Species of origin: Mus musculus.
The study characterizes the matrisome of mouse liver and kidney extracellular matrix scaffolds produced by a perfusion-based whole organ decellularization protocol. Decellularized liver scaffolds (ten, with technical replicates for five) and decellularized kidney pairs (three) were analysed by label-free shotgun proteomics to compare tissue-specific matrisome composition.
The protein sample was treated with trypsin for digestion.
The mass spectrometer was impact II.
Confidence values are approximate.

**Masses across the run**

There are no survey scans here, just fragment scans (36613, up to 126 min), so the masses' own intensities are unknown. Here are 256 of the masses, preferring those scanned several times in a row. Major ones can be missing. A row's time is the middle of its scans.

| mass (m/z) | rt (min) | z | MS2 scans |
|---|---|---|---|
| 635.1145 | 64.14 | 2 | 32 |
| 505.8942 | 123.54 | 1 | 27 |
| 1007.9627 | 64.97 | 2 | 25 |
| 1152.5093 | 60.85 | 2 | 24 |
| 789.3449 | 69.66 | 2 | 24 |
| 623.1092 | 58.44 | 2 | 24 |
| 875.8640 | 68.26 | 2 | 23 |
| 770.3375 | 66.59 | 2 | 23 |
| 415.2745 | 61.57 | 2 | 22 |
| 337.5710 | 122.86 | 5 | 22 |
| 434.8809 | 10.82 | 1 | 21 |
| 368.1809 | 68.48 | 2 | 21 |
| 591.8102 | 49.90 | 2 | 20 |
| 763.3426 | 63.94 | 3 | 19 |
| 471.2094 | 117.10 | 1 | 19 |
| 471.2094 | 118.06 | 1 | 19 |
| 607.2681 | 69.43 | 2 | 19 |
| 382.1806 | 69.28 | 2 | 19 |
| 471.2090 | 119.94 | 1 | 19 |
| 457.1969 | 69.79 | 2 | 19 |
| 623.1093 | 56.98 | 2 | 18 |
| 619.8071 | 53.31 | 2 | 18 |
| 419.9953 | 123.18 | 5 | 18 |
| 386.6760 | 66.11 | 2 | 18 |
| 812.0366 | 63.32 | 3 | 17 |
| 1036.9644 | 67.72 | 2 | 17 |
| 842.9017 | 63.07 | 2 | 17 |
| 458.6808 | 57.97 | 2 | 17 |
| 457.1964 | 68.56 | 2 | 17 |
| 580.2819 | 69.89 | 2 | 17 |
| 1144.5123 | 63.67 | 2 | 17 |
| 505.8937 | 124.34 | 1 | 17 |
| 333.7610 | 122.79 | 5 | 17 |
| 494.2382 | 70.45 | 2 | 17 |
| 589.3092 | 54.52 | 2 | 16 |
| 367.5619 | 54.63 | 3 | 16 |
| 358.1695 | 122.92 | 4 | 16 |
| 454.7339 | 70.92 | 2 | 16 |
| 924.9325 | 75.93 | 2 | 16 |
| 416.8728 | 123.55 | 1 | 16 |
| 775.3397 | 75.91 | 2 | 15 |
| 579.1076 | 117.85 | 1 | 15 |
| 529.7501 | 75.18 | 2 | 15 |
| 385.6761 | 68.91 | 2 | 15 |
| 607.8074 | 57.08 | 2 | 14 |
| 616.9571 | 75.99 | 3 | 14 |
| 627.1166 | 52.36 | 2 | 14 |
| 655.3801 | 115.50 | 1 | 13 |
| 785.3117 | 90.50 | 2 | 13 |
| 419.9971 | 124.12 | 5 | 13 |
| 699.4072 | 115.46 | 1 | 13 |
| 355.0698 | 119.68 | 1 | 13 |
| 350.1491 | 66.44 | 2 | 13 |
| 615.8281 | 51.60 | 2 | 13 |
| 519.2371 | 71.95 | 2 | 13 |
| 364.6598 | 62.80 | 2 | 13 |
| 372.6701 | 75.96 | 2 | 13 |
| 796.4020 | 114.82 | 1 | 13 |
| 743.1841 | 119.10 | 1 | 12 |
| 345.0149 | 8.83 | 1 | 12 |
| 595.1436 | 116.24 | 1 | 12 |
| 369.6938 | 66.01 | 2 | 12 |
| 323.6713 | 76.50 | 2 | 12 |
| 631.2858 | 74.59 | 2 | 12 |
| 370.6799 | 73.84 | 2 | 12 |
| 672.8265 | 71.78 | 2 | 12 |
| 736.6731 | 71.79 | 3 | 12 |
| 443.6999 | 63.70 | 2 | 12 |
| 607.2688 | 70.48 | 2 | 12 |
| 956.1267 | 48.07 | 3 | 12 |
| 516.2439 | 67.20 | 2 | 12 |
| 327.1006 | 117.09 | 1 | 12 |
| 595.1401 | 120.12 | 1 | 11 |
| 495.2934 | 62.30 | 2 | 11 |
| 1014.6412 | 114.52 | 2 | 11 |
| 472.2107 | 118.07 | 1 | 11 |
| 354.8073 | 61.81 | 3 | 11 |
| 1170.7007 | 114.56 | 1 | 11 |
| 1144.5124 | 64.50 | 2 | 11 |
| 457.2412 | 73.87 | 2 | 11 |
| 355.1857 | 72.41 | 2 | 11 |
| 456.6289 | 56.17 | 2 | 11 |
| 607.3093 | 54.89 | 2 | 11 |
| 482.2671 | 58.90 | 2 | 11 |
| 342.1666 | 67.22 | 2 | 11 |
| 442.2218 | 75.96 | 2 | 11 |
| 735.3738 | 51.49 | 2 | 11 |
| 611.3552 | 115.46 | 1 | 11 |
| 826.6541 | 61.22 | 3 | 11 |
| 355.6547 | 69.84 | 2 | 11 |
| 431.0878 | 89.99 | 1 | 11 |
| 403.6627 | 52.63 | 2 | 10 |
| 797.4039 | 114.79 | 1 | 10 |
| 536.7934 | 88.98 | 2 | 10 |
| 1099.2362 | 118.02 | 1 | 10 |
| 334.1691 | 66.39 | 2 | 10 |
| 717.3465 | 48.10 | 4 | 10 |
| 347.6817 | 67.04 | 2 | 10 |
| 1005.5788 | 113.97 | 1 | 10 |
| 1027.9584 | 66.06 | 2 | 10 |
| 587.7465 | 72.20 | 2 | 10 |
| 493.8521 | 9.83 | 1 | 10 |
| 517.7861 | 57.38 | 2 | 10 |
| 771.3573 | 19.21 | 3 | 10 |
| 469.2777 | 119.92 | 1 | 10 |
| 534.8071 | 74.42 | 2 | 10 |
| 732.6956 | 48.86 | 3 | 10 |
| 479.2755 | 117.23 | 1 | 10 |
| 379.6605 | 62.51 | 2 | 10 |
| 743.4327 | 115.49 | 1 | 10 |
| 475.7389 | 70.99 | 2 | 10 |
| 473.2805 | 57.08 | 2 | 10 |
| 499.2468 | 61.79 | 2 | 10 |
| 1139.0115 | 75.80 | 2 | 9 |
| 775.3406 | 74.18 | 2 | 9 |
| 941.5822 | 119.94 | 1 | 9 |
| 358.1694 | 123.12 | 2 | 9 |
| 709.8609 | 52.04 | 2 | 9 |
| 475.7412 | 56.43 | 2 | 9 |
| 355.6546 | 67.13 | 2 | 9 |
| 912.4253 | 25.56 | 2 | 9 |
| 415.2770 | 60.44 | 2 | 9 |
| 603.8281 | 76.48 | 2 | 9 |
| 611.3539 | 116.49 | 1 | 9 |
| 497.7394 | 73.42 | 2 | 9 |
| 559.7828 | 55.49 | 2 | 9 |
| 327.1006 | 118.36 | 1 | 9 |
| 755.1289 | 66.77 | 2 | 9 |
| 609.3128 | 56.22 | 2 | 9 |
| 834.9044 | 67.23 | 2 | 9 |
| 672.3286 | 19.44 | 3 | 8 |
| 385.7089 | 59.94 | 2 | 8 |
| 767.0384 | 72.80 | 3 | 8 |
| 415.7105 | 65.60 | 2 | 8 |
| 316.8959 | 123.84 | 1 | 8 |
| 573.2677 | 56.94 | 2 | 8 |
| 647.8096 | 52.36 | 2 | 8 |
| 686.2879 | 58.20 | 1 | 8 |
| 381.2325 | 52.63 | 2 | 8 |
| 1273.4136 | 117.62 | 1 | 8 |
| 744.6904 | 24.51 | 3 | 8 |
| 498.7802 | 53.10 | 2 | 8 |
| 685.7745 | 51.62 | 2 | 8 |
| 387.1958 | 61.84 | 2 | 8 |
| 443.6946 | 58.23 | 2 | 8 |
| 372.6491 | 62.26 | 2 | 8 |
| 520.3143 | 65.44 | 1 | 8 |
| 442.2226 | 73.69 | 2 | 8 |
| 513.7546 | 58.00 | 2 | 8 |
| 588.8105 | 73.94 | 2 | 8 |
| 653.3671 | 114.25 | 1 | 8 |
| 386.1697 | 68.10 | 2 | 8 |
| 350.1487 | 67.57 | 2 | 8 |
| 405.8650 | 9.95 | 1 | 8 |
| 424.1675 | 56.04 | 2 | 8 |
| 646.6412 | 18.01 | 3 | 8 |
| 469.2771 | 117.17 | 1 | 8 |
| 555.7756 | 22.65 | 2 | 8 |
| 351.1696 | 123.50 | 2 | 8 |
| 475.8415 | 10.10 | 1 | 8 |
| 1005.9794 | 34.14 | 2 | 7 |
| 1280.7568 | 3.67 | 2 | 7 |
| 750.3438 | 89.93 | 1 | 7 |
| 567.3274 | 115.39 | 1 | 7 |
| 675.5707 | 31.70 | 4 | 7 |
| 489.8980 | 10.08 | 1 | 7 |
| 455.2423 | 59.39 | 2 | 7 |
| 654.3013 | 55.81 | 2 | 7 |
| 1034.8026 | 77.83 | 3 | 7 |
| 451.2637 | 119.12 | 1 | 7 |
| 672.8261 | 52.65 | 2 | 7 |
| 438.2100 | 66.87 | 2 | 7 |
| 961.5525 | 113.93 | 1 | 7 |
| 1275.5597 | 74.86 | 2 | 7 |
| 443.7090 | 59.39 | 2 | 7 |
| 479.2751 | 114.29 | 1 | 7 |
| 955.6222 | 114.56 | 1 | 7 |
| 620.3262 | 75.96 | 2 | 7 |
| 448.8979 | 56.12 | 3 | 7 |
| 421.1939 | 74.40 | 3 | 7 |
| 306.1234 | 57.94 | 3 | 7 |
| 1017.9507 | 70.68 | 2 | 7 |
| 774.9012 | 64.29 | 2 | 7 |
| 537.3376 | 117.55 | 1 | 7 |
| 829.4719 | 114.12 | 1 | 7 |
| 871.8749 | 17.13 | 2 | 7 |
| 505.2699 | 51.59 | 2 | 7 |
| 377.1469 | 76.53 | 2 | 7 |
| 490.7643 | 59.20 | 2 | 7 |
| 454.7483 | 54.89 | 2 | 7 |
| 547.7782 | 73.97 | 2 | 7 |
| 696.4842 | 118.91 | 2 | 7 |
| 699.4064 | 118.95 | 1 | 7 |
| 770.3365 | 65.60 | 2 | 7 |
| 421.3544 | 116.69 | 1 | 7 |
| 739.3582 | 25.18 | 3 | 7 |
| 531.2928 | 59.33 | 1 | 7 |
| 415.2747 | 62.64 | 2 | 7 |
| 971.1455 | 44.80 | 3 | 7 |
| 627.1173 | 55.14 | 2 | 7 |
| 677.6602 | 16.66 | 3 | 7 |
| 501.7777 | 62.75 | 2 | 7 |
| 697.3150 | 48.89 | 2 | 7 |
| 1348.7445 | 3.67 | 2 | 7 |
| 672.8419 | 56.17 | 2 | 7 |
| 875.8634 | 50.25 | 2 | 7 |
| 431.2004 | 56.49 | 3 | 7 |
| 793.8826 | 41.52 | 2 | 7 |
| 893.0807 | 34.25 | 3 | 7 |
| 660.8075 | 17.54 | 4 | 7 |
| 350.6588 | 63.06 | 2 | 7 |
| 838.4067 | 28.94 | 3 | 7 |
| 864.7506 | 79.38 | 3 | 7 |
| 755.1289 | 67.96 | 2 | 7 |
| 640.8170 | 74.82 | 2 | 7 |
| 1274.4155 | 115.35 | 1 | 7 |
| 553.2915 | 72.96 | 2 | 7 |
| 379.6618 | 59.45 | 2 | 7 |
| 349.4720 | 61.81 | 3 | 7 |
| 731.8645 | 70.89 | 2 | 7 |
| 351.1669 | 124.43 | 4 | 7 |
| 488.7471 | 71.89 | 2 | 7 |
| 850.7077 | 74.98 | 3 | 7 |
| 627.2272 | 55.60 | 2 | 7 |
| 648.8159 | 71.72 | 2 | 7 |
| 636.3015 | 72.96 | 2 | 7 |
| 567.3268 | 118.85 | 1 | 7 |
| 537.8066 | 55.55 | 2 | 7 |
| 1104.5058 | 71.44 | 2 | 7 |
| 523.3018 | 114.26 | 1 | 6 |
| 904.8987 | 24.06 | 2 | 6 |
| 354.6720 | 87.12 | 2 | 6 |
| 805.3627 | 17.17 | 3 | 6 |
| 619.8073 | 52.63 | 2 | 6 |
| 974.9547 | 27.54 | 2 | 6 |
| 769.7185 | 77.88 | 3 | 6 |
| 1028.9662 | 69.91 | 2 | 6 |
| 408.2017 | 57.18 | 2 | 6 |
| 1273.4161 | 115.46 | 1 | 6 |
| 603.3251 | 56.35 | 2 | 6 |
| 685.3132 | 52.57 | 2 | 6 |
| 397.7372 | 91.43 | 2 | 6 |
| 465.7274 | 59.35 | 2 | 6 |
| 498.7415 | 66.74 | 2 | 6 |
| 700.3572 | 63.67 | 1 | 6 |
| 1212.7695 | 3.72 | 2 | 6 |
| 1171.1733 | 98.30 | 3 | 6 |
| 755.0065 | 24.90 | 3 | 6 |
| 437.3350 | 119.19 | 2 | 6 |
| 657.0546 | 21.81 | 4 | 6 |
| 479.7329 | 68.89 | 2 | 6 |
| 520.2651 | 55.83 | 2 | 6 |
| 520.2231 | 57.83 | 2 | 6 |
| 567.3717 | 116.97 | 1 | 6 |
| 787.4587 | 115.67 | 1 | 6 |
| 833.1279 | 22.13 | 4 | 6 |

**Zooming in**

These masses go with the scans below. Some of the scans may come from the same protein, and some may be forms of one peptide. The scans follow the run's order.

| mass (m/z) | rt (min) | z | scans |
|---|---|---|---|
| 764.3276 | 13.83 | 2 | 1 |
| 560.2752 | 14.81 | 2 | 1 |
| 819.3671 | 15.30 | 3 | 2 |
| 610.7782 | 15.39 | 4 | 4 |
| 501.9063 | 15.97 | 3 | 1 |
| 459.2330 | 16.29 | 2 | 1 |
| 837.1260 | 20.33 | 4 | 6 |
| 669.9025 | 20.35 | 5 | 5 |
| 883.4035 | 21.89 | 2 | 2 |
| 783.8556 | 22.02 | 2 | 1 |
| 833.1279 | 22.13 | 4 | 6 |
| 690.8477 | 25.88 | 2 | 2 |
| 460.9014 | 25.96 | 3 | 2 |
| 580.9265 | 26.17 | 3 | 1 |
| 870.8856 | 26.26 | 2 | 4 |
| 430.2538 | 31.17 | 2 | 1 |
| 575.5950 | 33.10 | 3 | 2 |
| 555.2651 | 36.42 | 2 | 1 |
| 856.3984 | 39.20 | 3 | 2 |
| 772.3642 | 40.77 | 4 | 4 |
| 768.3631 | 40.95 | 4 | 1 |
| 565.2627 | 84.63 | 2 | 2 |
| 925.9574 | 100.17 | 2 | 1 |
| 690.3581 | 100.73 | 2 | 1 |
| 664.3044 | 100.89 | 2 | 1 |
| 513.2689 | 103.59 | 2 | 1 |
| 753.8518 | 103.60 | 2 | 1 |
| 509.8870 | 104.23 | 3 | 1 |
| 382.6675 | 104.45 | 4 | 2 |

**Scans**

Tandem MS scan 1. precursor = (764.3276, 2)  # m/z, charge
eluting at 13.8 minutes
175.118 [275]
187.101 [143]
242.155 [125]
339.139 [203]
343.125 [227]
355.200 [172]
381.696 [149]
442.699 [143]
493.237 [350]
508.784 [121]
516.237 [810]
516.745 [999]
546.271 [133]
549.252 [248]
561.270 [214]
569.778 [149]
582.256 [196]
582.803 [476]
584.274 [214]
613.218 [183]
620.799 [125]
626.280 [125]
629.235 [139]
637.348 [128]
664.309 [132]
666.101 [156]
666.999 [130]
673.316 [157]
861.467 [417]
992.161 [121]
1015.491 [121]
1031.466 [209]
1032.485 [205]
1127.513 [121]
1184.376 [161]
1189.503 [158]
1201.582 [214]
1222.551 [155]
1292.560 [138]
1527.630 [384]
Leading candidate: no reliable match

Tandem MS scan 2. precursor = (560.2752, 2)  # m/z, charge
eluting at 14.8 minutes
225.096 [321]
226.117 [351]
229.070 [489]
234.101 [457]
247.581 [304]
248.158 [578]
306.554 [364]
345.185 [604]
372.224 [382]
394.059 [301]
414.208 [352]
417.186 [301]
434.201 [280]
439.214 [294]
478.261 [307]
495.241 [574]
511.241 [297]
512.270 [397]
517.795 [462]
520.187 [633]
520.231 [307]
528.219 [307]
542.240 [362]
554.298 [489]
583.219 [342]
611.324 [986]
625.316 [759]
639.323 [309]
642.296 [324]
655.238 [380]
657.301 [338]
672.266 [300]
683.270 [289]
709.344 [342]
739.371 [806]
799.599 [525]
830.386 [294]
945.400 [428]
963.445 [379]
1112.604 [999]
Leading candidate: VGSHNFETTK (confidence 99%)
Protein: Collagen alpha-1(VI) chain (Col6a1, Q04857)
What each peak is: {"y6": 739.371, "y5": 625.316, "y2": 248.158, "y8": 963.445, "b3-H2O": 226.117, "b6": 642.296, "int. HNFE": 528.219}

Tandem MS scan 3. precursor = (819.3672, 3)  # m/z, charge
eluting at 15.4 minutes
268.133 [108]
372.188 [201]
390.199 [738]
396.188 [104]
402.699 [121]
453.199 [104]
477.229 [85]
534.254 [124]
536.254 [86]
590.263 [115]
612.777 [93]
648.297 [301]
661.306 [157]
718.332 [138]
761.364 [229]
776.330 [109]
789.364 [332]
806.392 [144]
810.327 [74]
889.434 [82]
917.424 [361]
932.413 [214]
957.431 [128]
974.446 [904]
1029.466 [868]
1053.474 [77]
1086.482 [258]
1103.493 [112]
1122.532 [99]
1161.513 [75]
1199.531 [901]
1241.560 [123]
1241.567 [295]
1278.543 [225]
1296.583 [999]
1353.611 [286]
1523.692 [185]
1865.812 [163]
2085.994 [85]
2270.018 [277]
Leading candidate: GEP(ox)GPQGHAGAQGPP(ox)GP(ox)P(ox)GNNGSP(ox)GGK (confidence 30%)
Protein: Collagen alpha-1(III) chain (Col3a1, P08121), if the peptide is right
What each peak is: {"y14": 1296.583, "y13": 1199.531, "y11": 1029.466, "y15": 1353.611, "y25": 2270.018, "y12": 1086.482, "b11-H2O": 957.431, "b12": 1103.493, "b8": 776.330, "int. P(ox)GPQ": 396.188}

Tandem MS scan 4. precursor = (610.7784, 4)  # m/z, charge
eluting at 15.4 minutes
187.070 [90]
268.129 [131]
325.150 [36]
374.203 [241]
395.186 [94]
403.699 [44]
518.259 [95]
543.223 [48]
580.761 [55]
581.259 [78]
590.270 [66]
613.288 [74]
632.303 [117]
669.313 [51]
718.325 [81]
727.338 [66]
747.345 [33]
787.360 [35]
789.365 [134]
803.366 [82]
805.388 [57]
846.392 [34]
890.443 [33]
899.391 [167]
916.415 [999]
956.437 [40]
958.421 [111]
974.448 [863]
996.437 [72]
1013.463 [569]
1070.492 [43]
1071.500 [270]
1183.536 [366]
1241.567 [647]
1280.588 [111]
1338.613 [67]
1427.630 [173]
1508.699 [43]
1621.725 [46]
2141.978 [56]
Leading candidate: GEP(ox)GPQGHAGAQGPP(ox)GPP(ox)GNNGSP(ox)GGK (confidence 30%)
Protein: Collagen alpha-1(III) chain (Col3a1, P08121), if the peptide is right
What each peak is: {"y10": 916.415, "y11": 1013.463, "y13": 1183.536, "y4": 374.203, "b16": 1427.630, "y10-NH3": 899.391, "int. P(ox)GP": 268.129, "y7": 632.303, "y14": 1280.588, "y6": 518.259, "b2": 187.070, "y9": 803.366, "b13++ M+1": 581.259, "y11-NH3": 996.437, "int. P(ox)GPQGH": 590.270, "b13++": 580.761, "y15++": 669.313, "y12": 1070.492, "int. GPP(ox)G": 325.150}

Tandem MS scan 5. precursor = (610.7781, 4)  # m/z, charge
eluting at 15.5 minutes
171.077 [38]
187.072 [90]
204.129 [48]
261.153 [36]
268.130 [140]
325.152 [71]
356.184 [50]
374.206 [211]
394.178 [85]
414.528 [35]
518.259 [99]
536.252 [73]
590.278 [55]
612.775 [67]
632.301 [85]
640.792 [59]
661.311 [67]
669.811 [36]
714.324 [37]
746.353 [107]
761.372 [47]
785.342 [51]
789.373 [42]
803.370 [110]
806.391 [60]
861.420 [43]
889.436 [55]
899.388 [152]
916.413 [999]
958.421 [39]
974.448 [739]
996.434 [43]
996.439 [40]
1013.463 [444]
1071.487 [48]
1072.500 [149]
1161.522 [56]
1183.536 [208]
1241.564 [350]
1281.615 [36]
Leading candidate: GEP(ox)GPQGHAGAQGPP(ox)GPP(ox)GNNGSP(ox)GGK (confidence 35%)
Protein: Collagen alpha-1(III) chain (Col3a1, P08121), if the peptide is right
What each peak is: {"y10": 916.413, "y11": 1013.463, "y4": 374.206, "y13": 1183.536, "y10-NH3": 899.388, "int. P(ox)GP": 268.130, "y9": 803.370, "y8": 746.353, "y6": 518.259, "b2": 187.072, "y7": 632.301, "int. GPP(ox)G": 325.152, "y14++": 640.792, "y9-H2O": 785.342, "y11-NH3": 996.439, "int. P(ox)G": 171.077, "b16++": 714.324, "y3": 261.153}

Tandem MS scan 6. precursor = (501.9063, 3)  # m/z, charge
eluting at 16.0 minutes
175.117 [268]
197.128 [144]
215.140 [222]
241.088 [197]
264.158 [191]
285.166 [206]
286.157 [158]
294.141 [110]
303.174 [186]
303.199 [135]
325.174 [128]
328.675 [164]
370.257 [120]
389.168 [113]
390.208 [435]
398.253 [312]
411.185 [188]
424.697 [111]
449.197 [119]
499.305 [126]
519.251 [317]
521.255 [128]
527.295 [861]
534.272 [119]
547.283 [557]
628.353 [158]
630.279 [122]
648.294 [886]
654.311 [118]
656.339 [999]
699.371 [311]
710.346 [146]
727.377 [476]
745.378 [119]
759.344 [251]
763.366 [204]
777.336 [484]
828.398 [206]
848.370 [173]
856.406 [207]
Leading candidate: RQLEEAEEESQR (confidence 99%)
Protein: a variant or close relative of Myosin-9 (Myh9, Q8VDD5)
What each peak is: {"b5": 656.339, "y5": 648.294, "b4": 527.295, "y6": 777.336, "b6": 727.377, "y3": 390.208, "y4": 519.251, "b3": 398.253, "y1": 175.117, "b7": 856.406, "b2": 285.166, "y2": 303.174, "y7": 848.370, "b5++": 328.675, "b6-NH3": 710.346, "y5-H2O": 630.279, "a3": 370.257, "y6++": 389.168, "y7++": 424.697}

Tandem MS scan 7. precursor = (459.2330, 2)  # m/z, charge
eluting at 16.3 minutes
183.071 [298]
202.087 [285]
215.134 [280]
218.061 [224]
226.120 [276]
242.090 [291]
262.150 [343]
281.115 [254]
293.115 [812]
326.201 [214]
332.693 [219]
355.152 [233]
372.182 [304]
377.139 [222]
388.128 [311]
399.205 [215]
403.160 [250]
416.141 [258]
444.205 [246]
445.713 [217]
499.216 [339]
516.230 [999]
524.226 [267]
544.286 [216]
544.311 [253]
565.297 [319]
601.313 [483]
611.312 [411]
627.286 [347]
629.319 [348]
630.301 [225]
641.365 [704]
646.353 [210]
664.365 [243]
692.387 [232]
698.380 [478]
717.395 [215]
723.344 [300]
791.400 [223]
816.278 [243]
Leading candidate: unknown

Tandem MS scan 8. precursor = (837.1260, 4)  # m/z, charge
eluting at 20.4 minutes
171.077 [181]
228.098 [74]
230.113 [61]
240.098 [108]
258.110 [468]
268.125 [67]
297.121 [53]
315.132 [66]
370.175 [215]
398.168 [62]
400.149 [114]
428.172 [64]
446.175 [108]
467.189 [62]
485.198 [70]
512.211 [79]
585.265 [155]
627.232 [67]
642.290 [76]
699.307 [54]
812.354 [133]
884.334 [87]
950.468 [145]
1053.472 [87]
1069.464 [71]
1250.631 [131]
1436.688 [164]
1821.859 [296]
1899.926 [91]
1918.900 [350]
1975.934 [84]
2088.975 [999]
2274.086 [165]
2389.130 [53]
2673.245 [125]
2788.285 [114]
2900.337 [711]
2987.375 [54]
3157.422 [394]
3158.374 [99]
Leading candidate: GMP(ox)GSP(ox)GGP(ox)GNDGKP(ox)GPP(ox)GSQGESGRP(ox)GPPGPSGP(ox)R (confidence 20%); GM(ox)PGSP(ox)GGP(ox)GNDGKP(ox)GPP(ox)GSQGESGRP(ox)GPP(ox)GPSGPR (confidence 15%)
The site of the modification is ambiguous.
Protein: Collagen alpha-1(III) chain (Col3a1, P08121), if the peptide is right
What each peak is (first sequence): {"y22": 2088.975, "y31": 2900.337, "int. P(ox)GS": 258.110, "y34": 3157.422, "y20": 1918.900, "y19": 1821.859, "int. P(ox)G": 171.077, "y24": 2274.086, "y15": 1436.688, "int. P(ox)GNDGK": 585.265, "y10": 950.468, "y13": 1250.631, "y28": 2673.245, "int. P(ox)GND": 400.149, "b5": 446.175, "int. P(ox)GS-H2O": 240.098, "y21": 1975.934, "int. P(ox)GGP(ox)GN": 512.211, "int. P(ox)GG": 228.098, "int. QGE": 315.132, "int. P(ox)GGP(ox)G": 398.168, "y32": 2987.375, "y25": 2389.130, "int. QGE-H2O": 297.121}

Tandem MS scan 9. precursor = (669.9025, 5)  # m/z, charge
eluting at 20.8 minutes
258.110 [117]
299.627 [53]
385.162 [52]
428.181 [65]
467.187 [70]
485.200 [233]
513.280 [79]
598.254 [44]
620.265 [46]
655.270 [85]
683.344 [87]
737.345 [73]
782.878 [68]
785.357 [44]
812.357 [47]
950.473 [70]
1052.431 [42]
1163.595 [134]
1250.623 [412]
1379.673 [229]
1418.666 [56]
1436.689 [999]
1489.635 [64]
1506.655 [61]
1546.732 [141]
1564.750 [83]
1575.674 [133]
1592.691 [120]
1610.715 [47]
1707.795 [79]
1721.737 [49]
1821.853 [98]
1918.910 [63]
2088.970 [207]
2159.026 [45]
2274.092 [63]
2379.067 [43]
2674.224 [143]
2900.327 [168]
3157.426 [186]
Leading candidate: GMP(ox)GSP(ox)GGP(ox)GNDGKP(ox)GPP(ox)GSQGESGRP(ox)GPP(ox)GPSGPR (confidence 35%)
Protein: Collagen alpha-1(III) chain (Col3a1, P08121), if the peptide is right
What each peak is: {"y15": 1436.689, "y13": 1250.623, "int. P(ox)GSP(ox)GG": 485.200, "y14": 1379.673, "y22": 2088.970, "y34": 3157.426, "y31": 2900.327, "y16-H2O": 1546.732, "y12": 1163.595, "int. P(ox)GS": 258.110, "y19": 1821.853, "y7": 683.344, "y16": 1564.750, "y5": 513.280, "y10": 950.473, "y16++": 782.878, "int. P(ox)GSP(ox)G": 428.181, "y20": 1918.910, "y24": 2274.092}

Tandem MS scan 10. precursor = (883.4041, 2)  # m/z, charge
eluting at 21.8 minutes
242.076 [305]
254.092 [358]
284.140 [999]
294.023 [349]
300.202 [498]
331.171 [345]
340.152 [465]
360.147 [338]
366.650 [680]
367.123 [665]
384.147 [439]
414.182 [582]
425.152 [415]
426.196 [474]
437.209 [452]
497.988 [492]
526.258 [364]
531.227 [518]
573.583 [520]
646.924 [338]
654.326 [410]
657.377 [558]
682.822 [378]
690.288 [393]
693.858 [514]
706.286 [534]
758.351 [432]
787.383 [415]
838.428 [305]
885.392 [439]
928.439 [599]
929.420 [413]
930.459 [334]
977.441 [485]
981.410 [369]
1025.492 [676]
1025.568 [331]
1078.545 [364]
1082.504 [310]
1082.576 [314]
Leading candidate: NGETGPQGPP(ox)GP(ox)TGPAGDK (confidence 15%); NGETGPQGPP(ox)GPTGP(ox)AGDK (confidence 15%)
The site of the modification is ambiguous.
Protein: Collagen alpha-1(III) chain (Col3a1, P08121), if the peptide is right
What each peak is (first sequence): {"y11": 1025.492, "y10": 928.439, "b4-H2O": 384.147, "y14++": 654.326, "y15++": 682.822, "y6-H2O": 526.258, "y12": 1082.504}

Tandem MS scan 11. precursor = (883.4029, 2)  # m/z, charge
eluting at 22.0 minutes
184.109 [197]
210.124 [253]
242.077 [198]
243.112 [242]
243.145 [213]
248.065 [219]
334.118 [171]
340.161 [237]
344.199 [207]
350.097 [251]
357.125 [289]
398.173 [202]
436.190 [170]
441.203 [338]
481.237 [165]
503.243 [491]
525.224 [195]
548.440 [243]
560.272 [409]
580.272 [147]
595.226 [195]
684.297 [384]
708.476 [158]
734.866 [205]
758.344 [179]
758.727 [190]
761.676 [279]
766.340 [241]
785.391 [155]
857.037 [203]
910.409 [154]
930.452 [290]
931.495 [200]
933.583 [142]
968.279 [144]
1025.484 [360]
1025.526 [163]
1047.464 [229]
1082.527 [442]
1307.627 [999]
Leading candidate: NGETGPQGPP(ox)GPTGP(ox)AGDK (confidence 35%)
Protein: Collagen alpha-1(III) chain (Col3a1, P08121), if the peptide is right
What each peak is: {"y14": 1307.627, "y5": 503.243, "y12": 1082.527, "y6": 560.272, "b7": 684.297, "y11": 1025.484, "int. GPQG": 340.161, "y10-H2O": 910.409}

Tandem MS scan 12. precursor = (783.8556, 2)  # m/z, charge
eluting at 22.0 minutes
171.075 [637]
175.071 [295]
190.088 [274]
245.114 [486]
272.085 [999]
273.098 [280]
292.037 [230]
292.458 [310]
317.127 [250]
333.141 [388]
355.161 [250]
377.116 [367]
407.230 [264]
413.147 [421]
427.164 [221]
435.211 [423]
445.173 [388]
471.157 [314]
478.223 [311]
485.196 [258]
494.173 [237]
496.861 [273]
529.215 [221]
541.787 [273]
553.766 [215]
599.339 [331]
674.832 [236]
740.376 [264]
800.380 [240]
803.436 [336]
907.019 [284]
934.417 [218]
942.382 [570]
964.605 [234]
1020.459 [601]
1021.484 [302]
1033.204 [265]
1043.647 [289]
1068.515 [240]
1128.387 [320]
Leading candidate: DSSASVGSHNFETTK (confidence 45%)
Protein: Collagen alpha-1(VI) chain (Col6a1, Q04857), if the peptide is right
What each peak is: {"b3-H2O": 272.085, "y9": 1020.459, "b10": 942.382, "int. SSAS": 333.141, "a2": 175.071, "b6-H2O": 529.215}

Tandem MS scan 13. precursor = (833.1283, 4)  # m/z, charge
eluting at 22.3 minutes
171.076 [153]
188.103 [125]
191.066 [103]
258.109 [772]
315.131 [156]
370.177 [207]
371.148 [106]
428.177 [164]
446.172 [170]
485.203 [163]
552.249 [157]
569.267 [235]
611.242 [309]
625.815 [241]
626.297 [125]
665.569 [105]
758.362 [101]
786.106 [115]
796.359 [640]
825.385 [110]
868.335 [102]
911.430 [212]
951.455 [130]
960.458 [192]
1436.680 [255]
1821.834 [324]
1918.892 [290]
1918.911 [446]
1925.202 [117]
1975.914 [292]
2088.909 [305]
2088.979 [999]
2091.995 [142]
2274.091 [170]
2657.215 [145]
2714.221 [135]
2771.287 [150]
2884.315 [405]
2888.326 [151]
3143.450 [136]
Leading candidate: GMP(ox)GSP(ox)GGPGNDGKP(ox)GPP(ox)GSQGESGRP(ox)GPPGPSGP(ox)R (confidence 10%); GMP(ox)GSP(ox)GGPGNDGKP(ox)GPP(ox)GSQGESGRPGPP(ox)GPSGP(ox)R (confidence 10%); GMP(ox)GSP(ox)GGPGNDGKP(ox)GPP(ox)GSQGESGRP(ox)GPPGP(ox)SGPR (confidence 10%); GMP(ox)GSP(ox)GGPGNDGKP(ox)GPP(ox)GSQGESGRPGPP(ox)GP(ox)SGPR (confidence 10%)
The site of the modification is ambiguous.
Protein: Collagen alpha-1(III) chain (Col3a1, P08121), if the peptide is right
What each peak is (first sequence): {"y22": 2088.979, "int. P(ox)GS": 258.109, "y31": 2884.315, "y19": 1821.834, "y21": 1975.914, "y20": 1918.892, "y15": 1436.680, "y13++": 625.815, "y6-NH3": 569.267, "y19++": 911.430, "b5": 446.172, "y24": 2274.091, "int. P(ox)GSP(ox)G": 428.177, "int. QGE": 315.131, "int. P(ox)G": 171.076, "y30": 2771.287, "y28": 2657.215, "y29": 2714.221, "y20-NH3++": 951.455, "y34++++": 786.106}

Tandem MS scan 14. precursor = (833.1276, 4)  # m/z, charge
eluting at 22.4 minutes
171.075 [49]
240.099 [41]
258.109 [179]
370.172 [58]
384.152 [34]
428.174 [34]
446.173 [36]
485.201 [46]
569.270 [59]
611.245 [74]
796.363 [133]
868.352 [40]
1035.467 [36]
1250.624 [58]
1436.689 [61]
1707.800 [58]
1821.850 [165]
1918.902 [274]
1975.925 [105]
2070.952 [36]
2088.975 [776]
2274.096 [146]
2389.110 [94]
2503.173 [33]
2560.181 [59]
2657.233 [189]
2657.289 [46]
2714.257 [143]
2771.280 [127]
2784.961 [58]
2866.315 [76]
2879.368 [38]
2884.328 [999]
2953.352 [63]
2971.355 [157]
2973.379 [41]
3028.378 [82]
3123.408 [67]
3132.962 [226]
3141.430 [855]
Leading candidate: no confident match

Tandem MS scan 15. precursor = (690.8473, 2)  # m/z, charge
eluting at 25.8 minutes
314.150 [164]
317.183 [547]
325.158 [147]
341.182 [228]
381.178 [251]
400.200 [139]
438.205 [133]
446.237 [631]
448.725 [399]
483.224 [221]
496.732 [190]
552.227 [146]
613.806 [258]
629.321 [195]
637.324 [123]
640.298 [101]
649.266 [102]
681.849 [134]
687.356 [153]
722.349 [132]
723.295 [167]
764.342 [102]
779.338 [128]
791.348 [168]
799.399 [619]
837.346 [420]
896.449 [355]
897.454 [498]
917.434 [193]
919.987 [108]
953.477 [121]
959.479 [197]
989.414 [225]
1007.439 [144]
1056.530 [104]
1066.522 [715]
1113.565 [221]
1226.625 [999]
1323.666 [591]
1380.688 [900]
Leading candidate: GPP(ox)GPAGTNGIP(ox)GTR (confidence 40%)
Protein: Collagen alpha-1(III) chain (Col3a1, P08121), if the peptide is right
What each peak is: {"y13": 1226.625, "parent": 1380.688, "y4": 446.237, "y14": 1323.666, "y13++": 613.806, "int. GIP(ox)G": 341.182, "y12": 1113.565, "y10": 959.479, "b11-H2O": 917.434, "parent-H2O++": 681.849, "y11": 1056.530}

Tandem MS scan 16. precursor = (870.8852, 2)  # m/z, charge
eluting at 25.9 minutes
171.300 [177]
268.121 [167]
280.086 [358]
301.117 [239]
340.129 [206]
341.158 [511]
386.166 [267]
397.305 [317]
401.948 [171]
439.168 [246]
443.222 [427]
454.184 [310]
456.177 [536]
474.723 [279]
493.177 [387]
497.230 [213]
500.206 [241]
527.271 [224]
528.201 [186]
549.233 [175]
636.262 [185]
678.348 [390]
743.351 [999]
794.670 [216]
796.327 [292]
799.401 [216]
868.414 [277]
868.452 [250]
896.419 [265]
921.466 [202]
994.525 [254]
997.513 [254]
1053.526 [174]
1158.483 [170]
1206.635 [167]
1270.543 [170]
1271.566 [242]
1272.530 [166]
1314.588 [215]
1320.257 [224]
Leading candidate: GENGLP(ox)GDNGAP(ox)GPM(ox)GPR (confidence 10%); GENGLP(ox)GDNGAP(ox)GP(ox)MGPR (confidence 5%); GENGLP(ox)GDNGAP(ox)GPMGP(ox)R (confidence 5%)
The site of the modification is ambiguous.
Protein: Collagen alpha-1(III) chain (Col3a1, P08121), if the peptide is right
What each peak is (first sequence): {"y7": 743.351, "b3": 301.117, "b4-H2O": 340.129, "y13": 1270.543}

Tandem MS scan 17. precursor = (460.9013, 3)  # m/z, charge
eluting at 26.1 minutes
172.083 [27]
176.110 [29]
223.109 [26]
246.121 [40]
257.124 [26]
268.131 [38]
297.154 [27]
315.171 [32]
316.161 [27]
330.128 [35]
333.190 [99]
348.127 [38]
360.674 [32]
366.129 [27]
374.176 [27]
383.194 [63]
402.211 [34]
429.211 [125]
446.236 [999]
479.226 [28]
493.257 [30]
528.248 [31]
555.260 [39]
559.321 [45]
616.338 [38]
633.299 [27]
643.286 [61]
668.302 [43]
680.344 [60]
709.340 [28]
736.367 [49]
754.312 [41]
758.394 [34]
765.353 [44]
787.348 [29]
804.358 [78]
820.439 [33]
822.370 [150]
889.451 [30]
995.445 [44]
Leading candidate: GPP(ox)GPAGTNGIP(ox)GTR (confidence 35%)
Protein: Collagen alpha-1(III) chain (Col3a1, P08121), if the peptide is right
What each peak is: {"y4": 446.236, "b10": 822.370, "y4-NH3": 429.211, "y3": 333.190, "b10-H2O": 804.358, "y5": 559.321, "b9": 765.353, "b3": 268.131, "y6": 616.338, "y3-NH3": 316.161, "b8-H2O": 633.299}

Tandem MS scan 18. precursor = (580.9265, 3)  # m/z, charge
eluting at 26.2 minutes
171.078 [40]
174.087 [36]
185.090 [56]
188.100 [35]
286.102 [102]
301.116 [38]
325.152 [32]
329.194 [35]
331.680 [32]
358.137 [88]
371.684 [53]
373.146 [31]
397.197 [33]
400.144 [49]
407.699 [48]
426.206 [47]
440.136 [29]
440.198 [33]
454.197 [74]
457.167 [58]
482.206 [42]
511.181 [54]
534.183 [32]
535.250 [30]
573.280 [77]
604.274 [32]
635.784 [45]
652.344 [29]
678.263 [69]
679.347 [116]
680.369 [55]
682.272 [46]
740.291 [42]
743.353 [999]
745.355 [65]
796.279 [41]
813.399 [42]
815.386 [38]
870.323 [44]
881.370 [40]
Leading candidate: GENGLP(ox)GDNGAP(ox)GPM(ox)GPR (confidence 25%); GENGLP(ox)GDNGAP(ox)GP(ox)MGPR (confidence 10%)
The site of the modification is ambiguous.
Protein: Collagen alpha-1(III) chain (Col3a1, P08121), if the peptide is right
What each peak is (first sequence): {"y7": 743.353, "int. P(ox)GD": 286.102, "b4": 358.137, "y5": 573.280, "b5-NH3": 454.197, "int. P(ox)GDNG": 457.167, "y8++": 407.699, "y13++": 635.784, "int. P(ox)G": 171.078, "b3": 301.116, "y3": 329.194}

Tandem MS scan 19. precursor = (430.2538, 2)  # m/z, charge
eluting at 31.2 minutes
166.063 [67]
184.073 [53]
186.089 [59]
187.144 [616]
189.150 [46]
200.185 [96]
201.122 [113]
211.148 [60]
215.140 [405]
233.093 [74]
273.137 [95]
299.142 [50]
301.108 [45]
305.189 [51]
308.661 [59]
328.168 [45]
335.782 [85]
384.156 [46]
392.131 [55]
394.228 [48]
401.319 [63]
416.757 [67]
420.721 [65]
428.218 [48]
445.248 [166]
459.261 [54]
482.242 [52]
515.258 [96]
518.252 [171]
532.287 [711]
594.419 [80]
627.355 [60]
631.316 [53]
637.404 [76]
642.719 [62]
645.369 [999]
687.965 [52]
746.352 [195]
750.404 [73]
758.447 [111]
Leading candidate: TLLSGVNR (confidence 95%)
Protein: Gap junction beta-1 protein (Gjb1, P28230)
What each peak is: {"y6": 645.369, "y5": 532.287, "a2": 187.144, "b2": 215.140, "y4": 445.248, "int. LS": 201.122, "y7": 758.447, "y5-NH3": 515.258, "y6-H2O": 627.355, "y4-NH3": 428.218}

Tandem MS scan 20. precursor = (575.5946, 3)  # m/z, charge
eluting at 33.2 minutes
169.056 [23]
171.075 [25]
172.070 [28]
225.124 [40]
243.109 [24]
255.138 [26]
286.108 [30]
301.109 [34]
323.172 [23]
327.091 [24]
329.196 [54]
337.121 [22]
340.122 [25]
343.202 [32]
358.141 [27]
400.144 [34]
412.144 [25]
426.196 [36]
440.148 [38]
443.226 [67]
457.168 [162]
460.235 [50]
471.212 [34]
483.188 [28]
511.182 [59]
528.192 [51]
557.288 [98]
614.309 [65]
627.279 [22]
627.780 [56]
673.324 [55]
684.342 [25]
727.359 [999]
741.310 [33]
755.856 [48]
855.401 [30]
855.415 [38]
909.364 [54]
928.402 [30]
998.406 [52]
Leading candidate: GENGLP(ox)GDNGAP(ox)GPMGPR (confidence 70%)
Protein: Collagen alpha-1(III) chain (Col3a1, P08121), if the peptide is right
What each peak is: {"y7": 727.359, "int. P(ox)GDNG": 457.168, "y5": 557.288, "a5": 443.226, "y6": 614.309, "y13++": 627.780, "b10-H2O": 909.364, "y3": 329.196, "b11": 998.406, "y4": 460.235, "y9": 855.415, "b5": 471.212, "b3": 301.109, "int. P(ox)GDN": 400.144, "b4": 358.141, "int. P(ox)G": 171.075, "b4-H2O": 340.122, "int. NGA": 243.109}

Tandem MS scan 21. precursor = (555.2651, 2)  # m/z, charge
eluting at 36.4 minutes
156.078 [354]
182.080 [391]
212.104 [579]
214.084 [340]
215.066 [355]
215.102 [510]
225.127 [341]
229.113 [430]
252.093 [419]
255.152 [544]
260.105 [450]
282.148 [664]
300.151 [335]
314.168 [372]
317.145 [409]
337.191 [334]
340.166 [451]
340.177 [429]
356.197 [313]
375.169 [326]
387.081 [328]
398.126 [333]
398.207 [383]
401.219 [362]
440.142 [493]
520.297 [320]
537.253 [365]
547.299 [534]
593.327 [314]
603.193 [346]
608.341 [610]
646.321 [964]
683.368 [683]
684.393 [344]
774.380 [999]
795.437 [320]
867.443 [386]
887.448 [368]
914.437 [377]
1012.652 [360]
Leading candidate: GDNQSPIELH (confidence 45%)
Protein: Carbonic anhydrase 3 (Ca3, P16015), if the peptide is right
What each peak is: {"y5": 608.341, "y3": 398.207, "y1": 156.078, "b4-NH3": 398.126}

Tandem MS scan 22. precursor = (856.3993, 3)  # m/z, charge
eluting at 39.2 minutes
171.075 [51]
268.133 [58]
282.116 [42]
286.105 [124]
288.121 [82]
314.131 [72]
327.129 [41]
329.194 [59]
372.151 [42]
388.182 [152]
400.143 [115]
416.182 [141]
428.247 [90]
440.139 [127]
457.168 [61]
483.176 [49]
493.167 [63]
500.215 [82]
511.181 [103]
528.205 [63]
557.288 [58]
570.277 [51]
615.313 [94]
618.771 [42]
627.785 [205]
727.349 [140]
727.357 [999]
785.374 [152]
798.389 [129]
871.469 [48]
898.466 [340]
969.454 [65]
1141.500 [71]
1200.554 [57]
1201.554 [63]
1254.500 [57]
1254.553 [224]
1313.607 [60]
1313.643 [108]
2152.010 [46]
Leading candidate: unknown

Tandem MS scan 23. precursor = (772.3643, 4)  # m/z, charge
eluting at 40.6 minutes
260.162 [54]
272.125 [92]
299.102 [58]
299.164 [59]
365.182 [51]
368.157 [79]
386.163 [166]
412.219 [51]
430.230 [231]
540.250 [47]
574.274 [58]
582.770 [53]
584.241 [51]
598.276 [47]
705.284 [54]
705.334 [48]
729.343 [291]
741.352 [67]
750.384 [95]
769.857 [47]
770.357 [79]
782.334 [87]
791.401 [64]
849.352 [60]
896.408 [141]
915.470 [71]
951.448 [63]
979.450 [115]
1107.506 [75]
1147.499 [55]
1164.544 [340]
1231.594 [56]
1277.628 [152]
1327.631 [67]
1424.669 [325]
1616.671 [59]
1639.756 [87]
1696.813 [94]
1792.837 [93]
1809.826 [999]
Leading candidate: GDSGPP(ox)GPQGLQGIP(ox)GTGGPP(ox)GENGKP(ox)GEP(ox)GP(ox)K (confidence 35%)
Protein: Collagen alpha-1(III) chain (Col3a1, P08121), if the peptide is right
What each peak is: {"y19": 1809.826, "b13": 1164.544, "y14": 1424.669, "y7": 729.343, "y4": 430.230, "b14": 1277.628, "y19-H2O++": 896.408, "b11": 979.450, "int. P(ox)GT": 272.125, "y17": 1639.756, "y16++ M+1": 770.357, "b12": 1107.506, "y13": 1327.631, "y15++": 741.352, "b10-NH3": 849.352, "b4-H2O": 299.102, "b13-NH3": 1147.499, "y2": 260.162, "y4-H2O": 412.219, "int. PP(ox)GP": 365.182, "b7": 584.241, "y6-H2O": 598.276, "y16++": 769.857}

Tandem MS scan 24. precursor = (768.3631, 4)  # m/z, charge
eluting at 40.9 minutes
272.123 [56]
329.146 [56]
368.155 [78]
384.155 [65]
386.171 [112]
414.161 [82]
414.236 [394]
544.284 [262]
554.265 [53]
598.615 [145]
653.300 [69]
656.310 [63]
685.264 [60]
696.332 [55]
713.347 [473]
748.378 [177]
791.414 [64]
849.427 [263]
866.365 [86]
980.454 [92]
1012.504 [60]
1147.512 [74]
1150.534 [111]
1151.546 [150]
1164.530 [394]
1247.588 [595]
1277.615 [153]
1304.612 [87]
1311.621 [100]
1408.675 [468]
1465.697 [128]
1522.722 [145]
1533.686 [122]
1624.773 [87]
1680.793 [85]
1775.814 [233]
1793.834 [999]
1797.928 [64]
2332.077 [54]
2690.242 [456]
Leading candidate: GDSGPP(ox)GPQGLQGIP(ox)GTGGPP(ox)GENGKP(ox)GEP(ox)GPK (confidence 30%)
Protein: Collagen alpha-1(III) chain (Col3a1, P08121), if the peptide is right
What each peak is: {"y19": 1793.834, "y7": 713.347, "y14": 1408.675, "b13": 1164.530, "y4": 414.236, "y19-H2O": 1775.814, "b14": 1277.615, "y16": 1522.722, "y19+++": 598.615, "y15": 1465.697, "y13": 1311.621, "b10": 866.365, "y18": 1680.793, "b5": 414.161, "b13-NH3": 1147.512, "y13++": 656.310, "y10": 1012.504, "int. P(ox)GTG": 329.146, "int. P(ox)GT": 272.123}

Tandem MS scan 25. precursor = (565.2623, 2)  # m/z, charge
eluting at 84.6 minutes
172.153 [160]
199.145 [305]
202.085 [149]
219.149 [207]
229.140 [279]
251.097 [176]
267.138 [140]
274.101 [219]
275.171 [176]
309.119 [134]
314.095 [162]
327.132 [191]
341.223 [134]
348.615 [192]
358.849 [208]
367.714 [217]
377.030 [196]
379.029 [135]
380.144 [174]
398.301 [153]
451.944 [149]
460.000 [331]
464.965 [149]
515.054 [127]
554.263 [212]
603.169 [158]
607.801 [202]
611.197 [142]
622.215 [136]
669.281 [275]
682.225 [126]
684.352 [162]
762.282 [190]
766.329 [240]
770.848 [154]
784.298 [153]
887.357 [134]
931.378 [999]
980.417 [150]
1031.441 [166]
Leading candidate: VVFDDTYDR (confidence 98%)
Protein: Carbonic anhydrase 3 (Ca3, P16015)
What each peak is: {"y7": 931.378, "b2": 199.145, "y5": 669.281, "y4": 554.263, "int. DTY": 380.144, "y6": 784.298}

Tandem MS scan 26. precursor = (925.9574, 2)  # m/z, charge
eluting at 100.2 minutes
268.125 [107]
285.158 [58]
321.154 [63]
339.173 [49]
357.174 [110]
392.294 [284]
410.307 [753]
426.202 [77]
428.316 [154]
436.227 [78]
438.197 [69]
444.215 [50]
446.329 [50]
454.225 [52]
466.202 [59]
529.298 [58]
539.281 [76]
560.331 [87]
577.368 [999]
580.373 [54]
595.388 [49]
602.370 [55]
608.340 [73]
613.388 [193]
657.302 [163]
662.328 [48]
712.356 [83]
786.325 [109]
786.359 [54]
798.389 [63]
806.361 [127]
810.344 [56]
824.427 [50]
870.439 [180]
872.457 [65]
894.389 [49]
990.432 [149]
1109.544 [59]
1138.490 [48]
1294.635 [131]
Leading candidate: INESIGQGDLSELPELH (confidence 80%)
Protein: Peroxisomal acyl-coenzyme A oxidase 1 (Acox1, Q9R0H0), if the peptide is right
What each peak is: {"y12": 1294.635, "b3": 357.174, "b4-H2O": 426.202, "b5-H2O": 539.281, "y5": 608.340, "y10": 1109.544, "b4": 444.215, "y7": 824.427}

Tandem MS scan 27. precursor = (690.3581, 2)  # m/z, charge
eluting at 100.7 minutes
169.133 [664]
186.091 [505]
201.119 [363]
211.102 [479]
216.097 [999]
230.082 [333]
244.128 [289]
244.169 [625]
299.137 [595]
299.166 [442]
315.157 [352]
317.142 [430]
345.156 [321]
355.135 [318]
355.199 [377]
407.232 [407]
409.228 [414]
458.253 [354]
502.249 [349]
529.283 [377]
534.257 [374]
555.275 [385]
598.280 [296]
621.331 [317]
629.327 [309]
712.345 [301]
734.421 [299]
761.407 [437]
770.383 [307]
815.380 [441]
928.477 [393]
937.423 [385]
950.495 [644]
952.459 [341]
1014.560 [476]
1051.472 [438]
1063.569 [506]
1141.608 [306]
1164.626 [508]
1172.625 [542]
Leading candidate: SQTIDTIVDM(ox)IK (confidence 99%)
Protein: Collagen alpha-1(VI) chain (Col6a1, Q04857)
What each peak is: {"b2": 216.097, "y8": 950.495, "b3-H2O": 299.137, "y10": 1164.626, "y9": 1063.569, "b3": 317.142, "y7-H2O++": 409.228, "y3": 407.232, "y5": 621.331, "y6": 734.421}

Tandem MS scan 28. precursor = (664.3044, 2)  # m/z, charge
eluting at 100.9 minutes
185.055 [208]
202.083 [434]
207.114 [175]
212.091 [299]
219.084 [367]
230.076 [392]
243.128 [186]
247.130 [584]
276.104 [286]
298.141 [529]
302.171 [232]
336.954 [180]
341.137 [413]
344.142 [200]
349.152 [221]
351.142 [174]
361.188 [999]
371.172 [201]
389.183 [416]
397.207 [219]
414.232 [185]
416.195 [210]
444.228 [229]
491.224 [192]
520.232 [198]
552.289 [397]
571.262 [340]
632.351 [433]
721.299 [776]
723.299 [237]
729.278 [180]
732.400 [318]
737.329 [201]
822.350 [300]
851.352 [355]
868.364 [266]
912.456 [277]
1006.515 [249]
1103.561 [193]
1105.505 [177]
Leading candidate: AM(ox)GIMNSFVNDI (confidence 95%)
Protein: Histone H2B type 1-C/E/G (H2bc4, Q6ZWY9) (or a close relative)
What each peak is: {"int. FVN": 361.188, "b7": 721.299, "y2": 247.130, "b4": 389.183, "b2": 219.084, "b8-NH3": 851.352, "b3": 276.104, "b8": 868.364, "int. NSF": 349.152, "int. GIMN": 416.195, "b4-H2O": 371.172, "y3-NH3": 344.142, "b5": 520.232}

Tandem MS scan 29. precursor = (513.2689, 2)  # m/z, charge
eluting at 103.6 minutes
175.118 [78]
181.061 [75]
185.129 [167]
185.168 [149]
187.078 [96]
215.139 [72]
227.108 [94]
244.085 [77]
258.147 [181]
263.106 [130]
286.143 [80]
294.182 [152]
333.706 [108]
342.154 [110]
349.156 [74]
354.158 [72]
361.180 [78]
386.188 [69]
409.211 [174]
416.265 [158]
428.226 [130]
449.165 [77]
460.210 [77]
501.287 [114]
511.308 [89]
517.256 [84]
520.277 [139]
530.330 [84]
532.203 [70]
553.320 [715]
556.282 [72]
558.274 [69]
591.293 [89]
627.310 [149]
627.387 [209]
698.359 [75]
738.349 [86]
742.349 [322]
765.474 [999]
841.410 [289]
Leading candidate: ALVDAFDFK (confidence 99%)
Protein: Peroxisomal acyl-coenzyme A oxidase 1 (Acox1, Q9R0H0)
What each peak is: {"y6": 742.349, "y7": 841.410, "y3": 409.211, "b2": 185.129, "y2": 294.182, "y5": 627.310, "int. VDA": 286.143, "int. DAFD": 449.165, "y4": 556.282}

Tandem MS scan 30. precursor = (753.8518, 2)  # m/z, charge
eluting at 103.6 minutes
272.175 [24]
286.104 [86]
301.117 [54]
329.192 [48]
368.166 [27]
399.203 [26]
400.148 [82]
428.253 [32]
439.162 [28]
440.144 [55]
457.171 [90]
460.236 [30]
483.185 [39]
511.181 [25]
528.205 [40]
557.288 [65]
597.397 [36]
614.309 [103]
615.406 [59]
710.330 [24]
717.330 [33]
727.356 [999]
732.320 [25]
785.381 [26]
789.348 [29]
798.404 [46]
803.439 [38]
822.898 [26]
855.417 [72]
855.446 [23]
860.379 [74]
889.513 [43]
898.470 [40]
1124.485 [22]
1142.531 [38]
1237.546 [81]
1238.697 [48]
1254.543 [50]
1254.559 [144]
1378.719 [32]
Leading candidate: NGLPGDNGAPGPMGPR (confidence 60%)
Protein: Collagen alpha-1(III) chain (Col3a1, P08121), if the peptide is right
What each peak is: {"y6": 614.309, "y5": 557.288, "y3": 329.192, "y4": 460.236, "y2": 272.175}

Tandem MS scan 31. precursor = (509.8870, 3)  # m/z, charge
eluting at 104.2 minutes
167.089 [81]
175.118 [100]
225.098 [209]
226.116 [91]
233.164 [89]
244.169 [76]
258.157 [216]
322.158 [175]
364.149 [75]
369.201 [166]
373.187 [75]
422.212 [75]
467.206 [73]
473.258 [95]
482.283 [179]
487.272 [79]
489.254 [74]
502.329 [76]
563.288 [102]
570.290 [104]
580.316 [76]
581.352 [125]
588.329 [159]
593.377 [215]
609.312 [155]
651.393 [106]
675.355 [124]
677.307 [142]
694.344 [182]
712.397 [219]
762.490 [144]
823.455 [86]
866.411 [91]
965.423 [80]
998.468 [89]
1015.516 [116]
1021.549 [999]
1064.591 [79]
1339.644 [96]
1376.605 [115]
Leading candidate: SHNQMQEHVDM(ox)R (confidence 45%)
Protein: Collagen alpha-1(VI) chain (Col6a1, Q04857), if the peptide is right
What each peak is: {"y2-CH4SO": 258.157, "b2": 225.098, "y2": 322.158, "y5-CH4SO": 609.312, "y11-CH4SO": 1376.605, "y1": 175.118, "y7-CH4SO": 866.411, "b4": 467.206}

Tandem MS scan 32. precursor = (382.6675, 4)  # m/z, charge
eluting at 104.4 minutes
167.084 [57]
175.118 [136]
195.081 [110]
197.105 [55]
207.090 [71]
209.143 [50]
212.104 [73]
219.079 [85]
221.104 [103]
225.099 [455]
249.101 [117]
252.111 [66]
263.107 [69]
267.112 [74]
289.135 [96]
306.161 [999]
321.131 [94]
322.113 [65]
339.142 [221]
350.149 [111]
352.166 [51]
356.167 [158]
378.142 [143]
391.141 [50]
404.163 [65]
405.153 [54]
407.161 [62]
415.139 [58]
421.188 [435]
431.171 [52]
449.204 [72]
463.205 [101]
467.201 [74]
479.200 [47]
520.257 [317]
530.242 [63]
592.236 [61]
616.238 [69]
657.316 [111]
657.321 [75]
Leading candidate: SHNQM(ox)QEHVDMR (confidence 99%)
Protein: Collagen alpha-1(VI) chain (Col6a1, Q04857)
What each peak is: {"y2": 306.161, "b2": 225.099, "y3": 421.188, "y4": 520.257, "b3": 339.142, "y1": 175.118, "int. EH-H2O": 249.101, "y5": 657.316, "y2-NH3": 289.135, "b3-H2O": 321.131, "b4": 467.201, "int. EH": 267.112, "y7-NH3++": 449.204, "b2-H2O": 207.090, "int. HN": 252.111, "y3-NH3": 404.163, "b3-NH3": 322.113, "a2": 197.105, "int. HVD": 352.166}

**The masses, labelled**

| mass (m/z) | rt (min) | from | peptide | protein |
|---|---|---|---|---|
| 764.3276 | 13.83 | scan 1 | unassigned | - |
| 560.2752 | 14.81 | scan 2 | VGSHNFETTK | Col6a1 |
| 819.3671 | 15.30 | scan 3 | GEP(ox)GPQGHAGAQGPP(ox)GP(ox)P(ox)GNNGSP(ox)GGK (only a guess) | Col3a1, if the peptide is right |
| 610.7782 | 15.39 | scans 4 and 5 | GEP(ox)GPQGHAGAQGPP(ox)GPP(ox)GNNGSP(ox)GGK (only a guess) | Col3a1, if the peptide is right |
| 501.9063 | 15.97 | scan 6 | RQLEEAEEESQR | a variant or close relative of Myh9 |
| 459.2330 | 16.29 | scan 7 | unassigned | - |
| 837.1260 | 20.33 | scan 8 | GMP(ox)GSP(ox)GGP(ox)GNDGKP(ox)GPP(ox)GSQGESGRP(ox)GPPGPSGP(ox)R (only a guess) | Col3a1, if the peptide is right |
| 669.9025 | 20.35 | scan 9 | GMP(ox)GSP(ox)GGP(ox)GNDGKP(ox)GPP(ox)GSQGESGRP(ox)GPP(ox)GPSGPR (only a guess) | Col3a1, if the peptide is right |
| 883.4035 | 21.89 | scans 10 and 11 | NGETGPQGPP(ox)GPTGP(ox)AGDK (only a guess) | Col3a1, if the peptide is right |
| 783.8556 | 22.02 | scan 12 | DSSASVGSHNFETTK (only a guess) | Col6a1, if the peptide is right |
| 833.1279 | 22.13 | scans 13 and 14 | GMP(ox)GSP(ox)GGPGNDGKP(ox)GPP(ox)GSQGESGRP(ox)GPPGPSGP(ox)R (only a guess) | Col3a1, if the peptide is right |
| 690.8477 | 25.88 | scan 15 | GPP(ox)GPAGTNGIP(ox)GTR (only a guess) | Col3a1, if the peptide is right |
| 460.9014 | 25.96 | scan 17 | GPP(ox)GPAGTNGIP(ox)GTR (only a guess) | Col3a1, if the peptide is right |
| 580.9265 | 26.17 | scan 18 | GENGLP(ox)GDNGAP(ox)GPM(ox)GPR (only a guess) | Col3a1, if the peptide is right |
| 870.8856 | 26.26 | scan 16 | GENGLP(ox)GDNGAP(ox)GPM(ox)GPR (only a guess) | Col3a1, if the peptide is right |
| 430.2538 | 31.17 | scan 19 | TLLSGVNR | Gjb1 |
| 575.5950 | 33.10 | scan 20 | GENGLP(ox)GDNGAP(ox)GPMGPR (uncertain) | Col3a1, if the peptide is right |
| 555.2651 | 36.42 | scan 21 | GDNQSPIELH (only a guess) | Ca3, if the peptide is right |
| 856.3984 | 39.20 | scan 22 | unassigned | - |
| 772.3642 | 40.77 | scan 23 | GDSGPP(ox)GPQGLQGIP(ox)GTGGPP(ox)GENGKP(ox)GEP(ox)GP(ox)K (only a guess) | Col3a1, if the peptide is right |
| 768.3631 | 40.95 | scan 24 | GDSGPP(ox)GPQGLQGIP(ox)GTGGPP(ox)GENGKP(ox)GEP(ox)GPK (only a guess) | Col3a1, if the peptide is right |
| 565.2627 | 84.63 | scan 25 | VVFDDTYDR | Ca3 |
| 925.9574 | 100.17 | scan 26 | INESIGQGDLSELPELH (uncertain) | Acox1, if the peptide is right |
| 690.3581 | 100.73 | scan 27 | SQTIDTIVDM(ox)IK | Col6a1 |
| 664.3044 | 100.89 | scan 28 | AM(ox)GIMNSFVNDI | H2bc4 (or a close relative) |
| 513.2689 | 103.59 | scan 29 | ALVDAFDFK | Acox1 |
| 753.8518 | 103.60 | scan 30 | NGLPGDNGAPGPMGPR (uncertain) | Col3a1, if the peptide is right |
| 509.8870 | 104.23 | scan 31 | SHNQMQEHVDM(ox)R (only a guess) | Col6a1, if the peptide is right |
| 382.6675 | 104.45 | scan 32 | SHNQM(ox)QEHVDMR | Col6a1 |

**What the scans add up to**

- Scans 2, 27 and 32: 3 peptides of Collagen alpha-1(VI) chain (Col6a1, Q04857). These scans cover residues 228-239, 665-676 and 837-846 of its 1025 residues. Scans 12 and 31 may belong here too.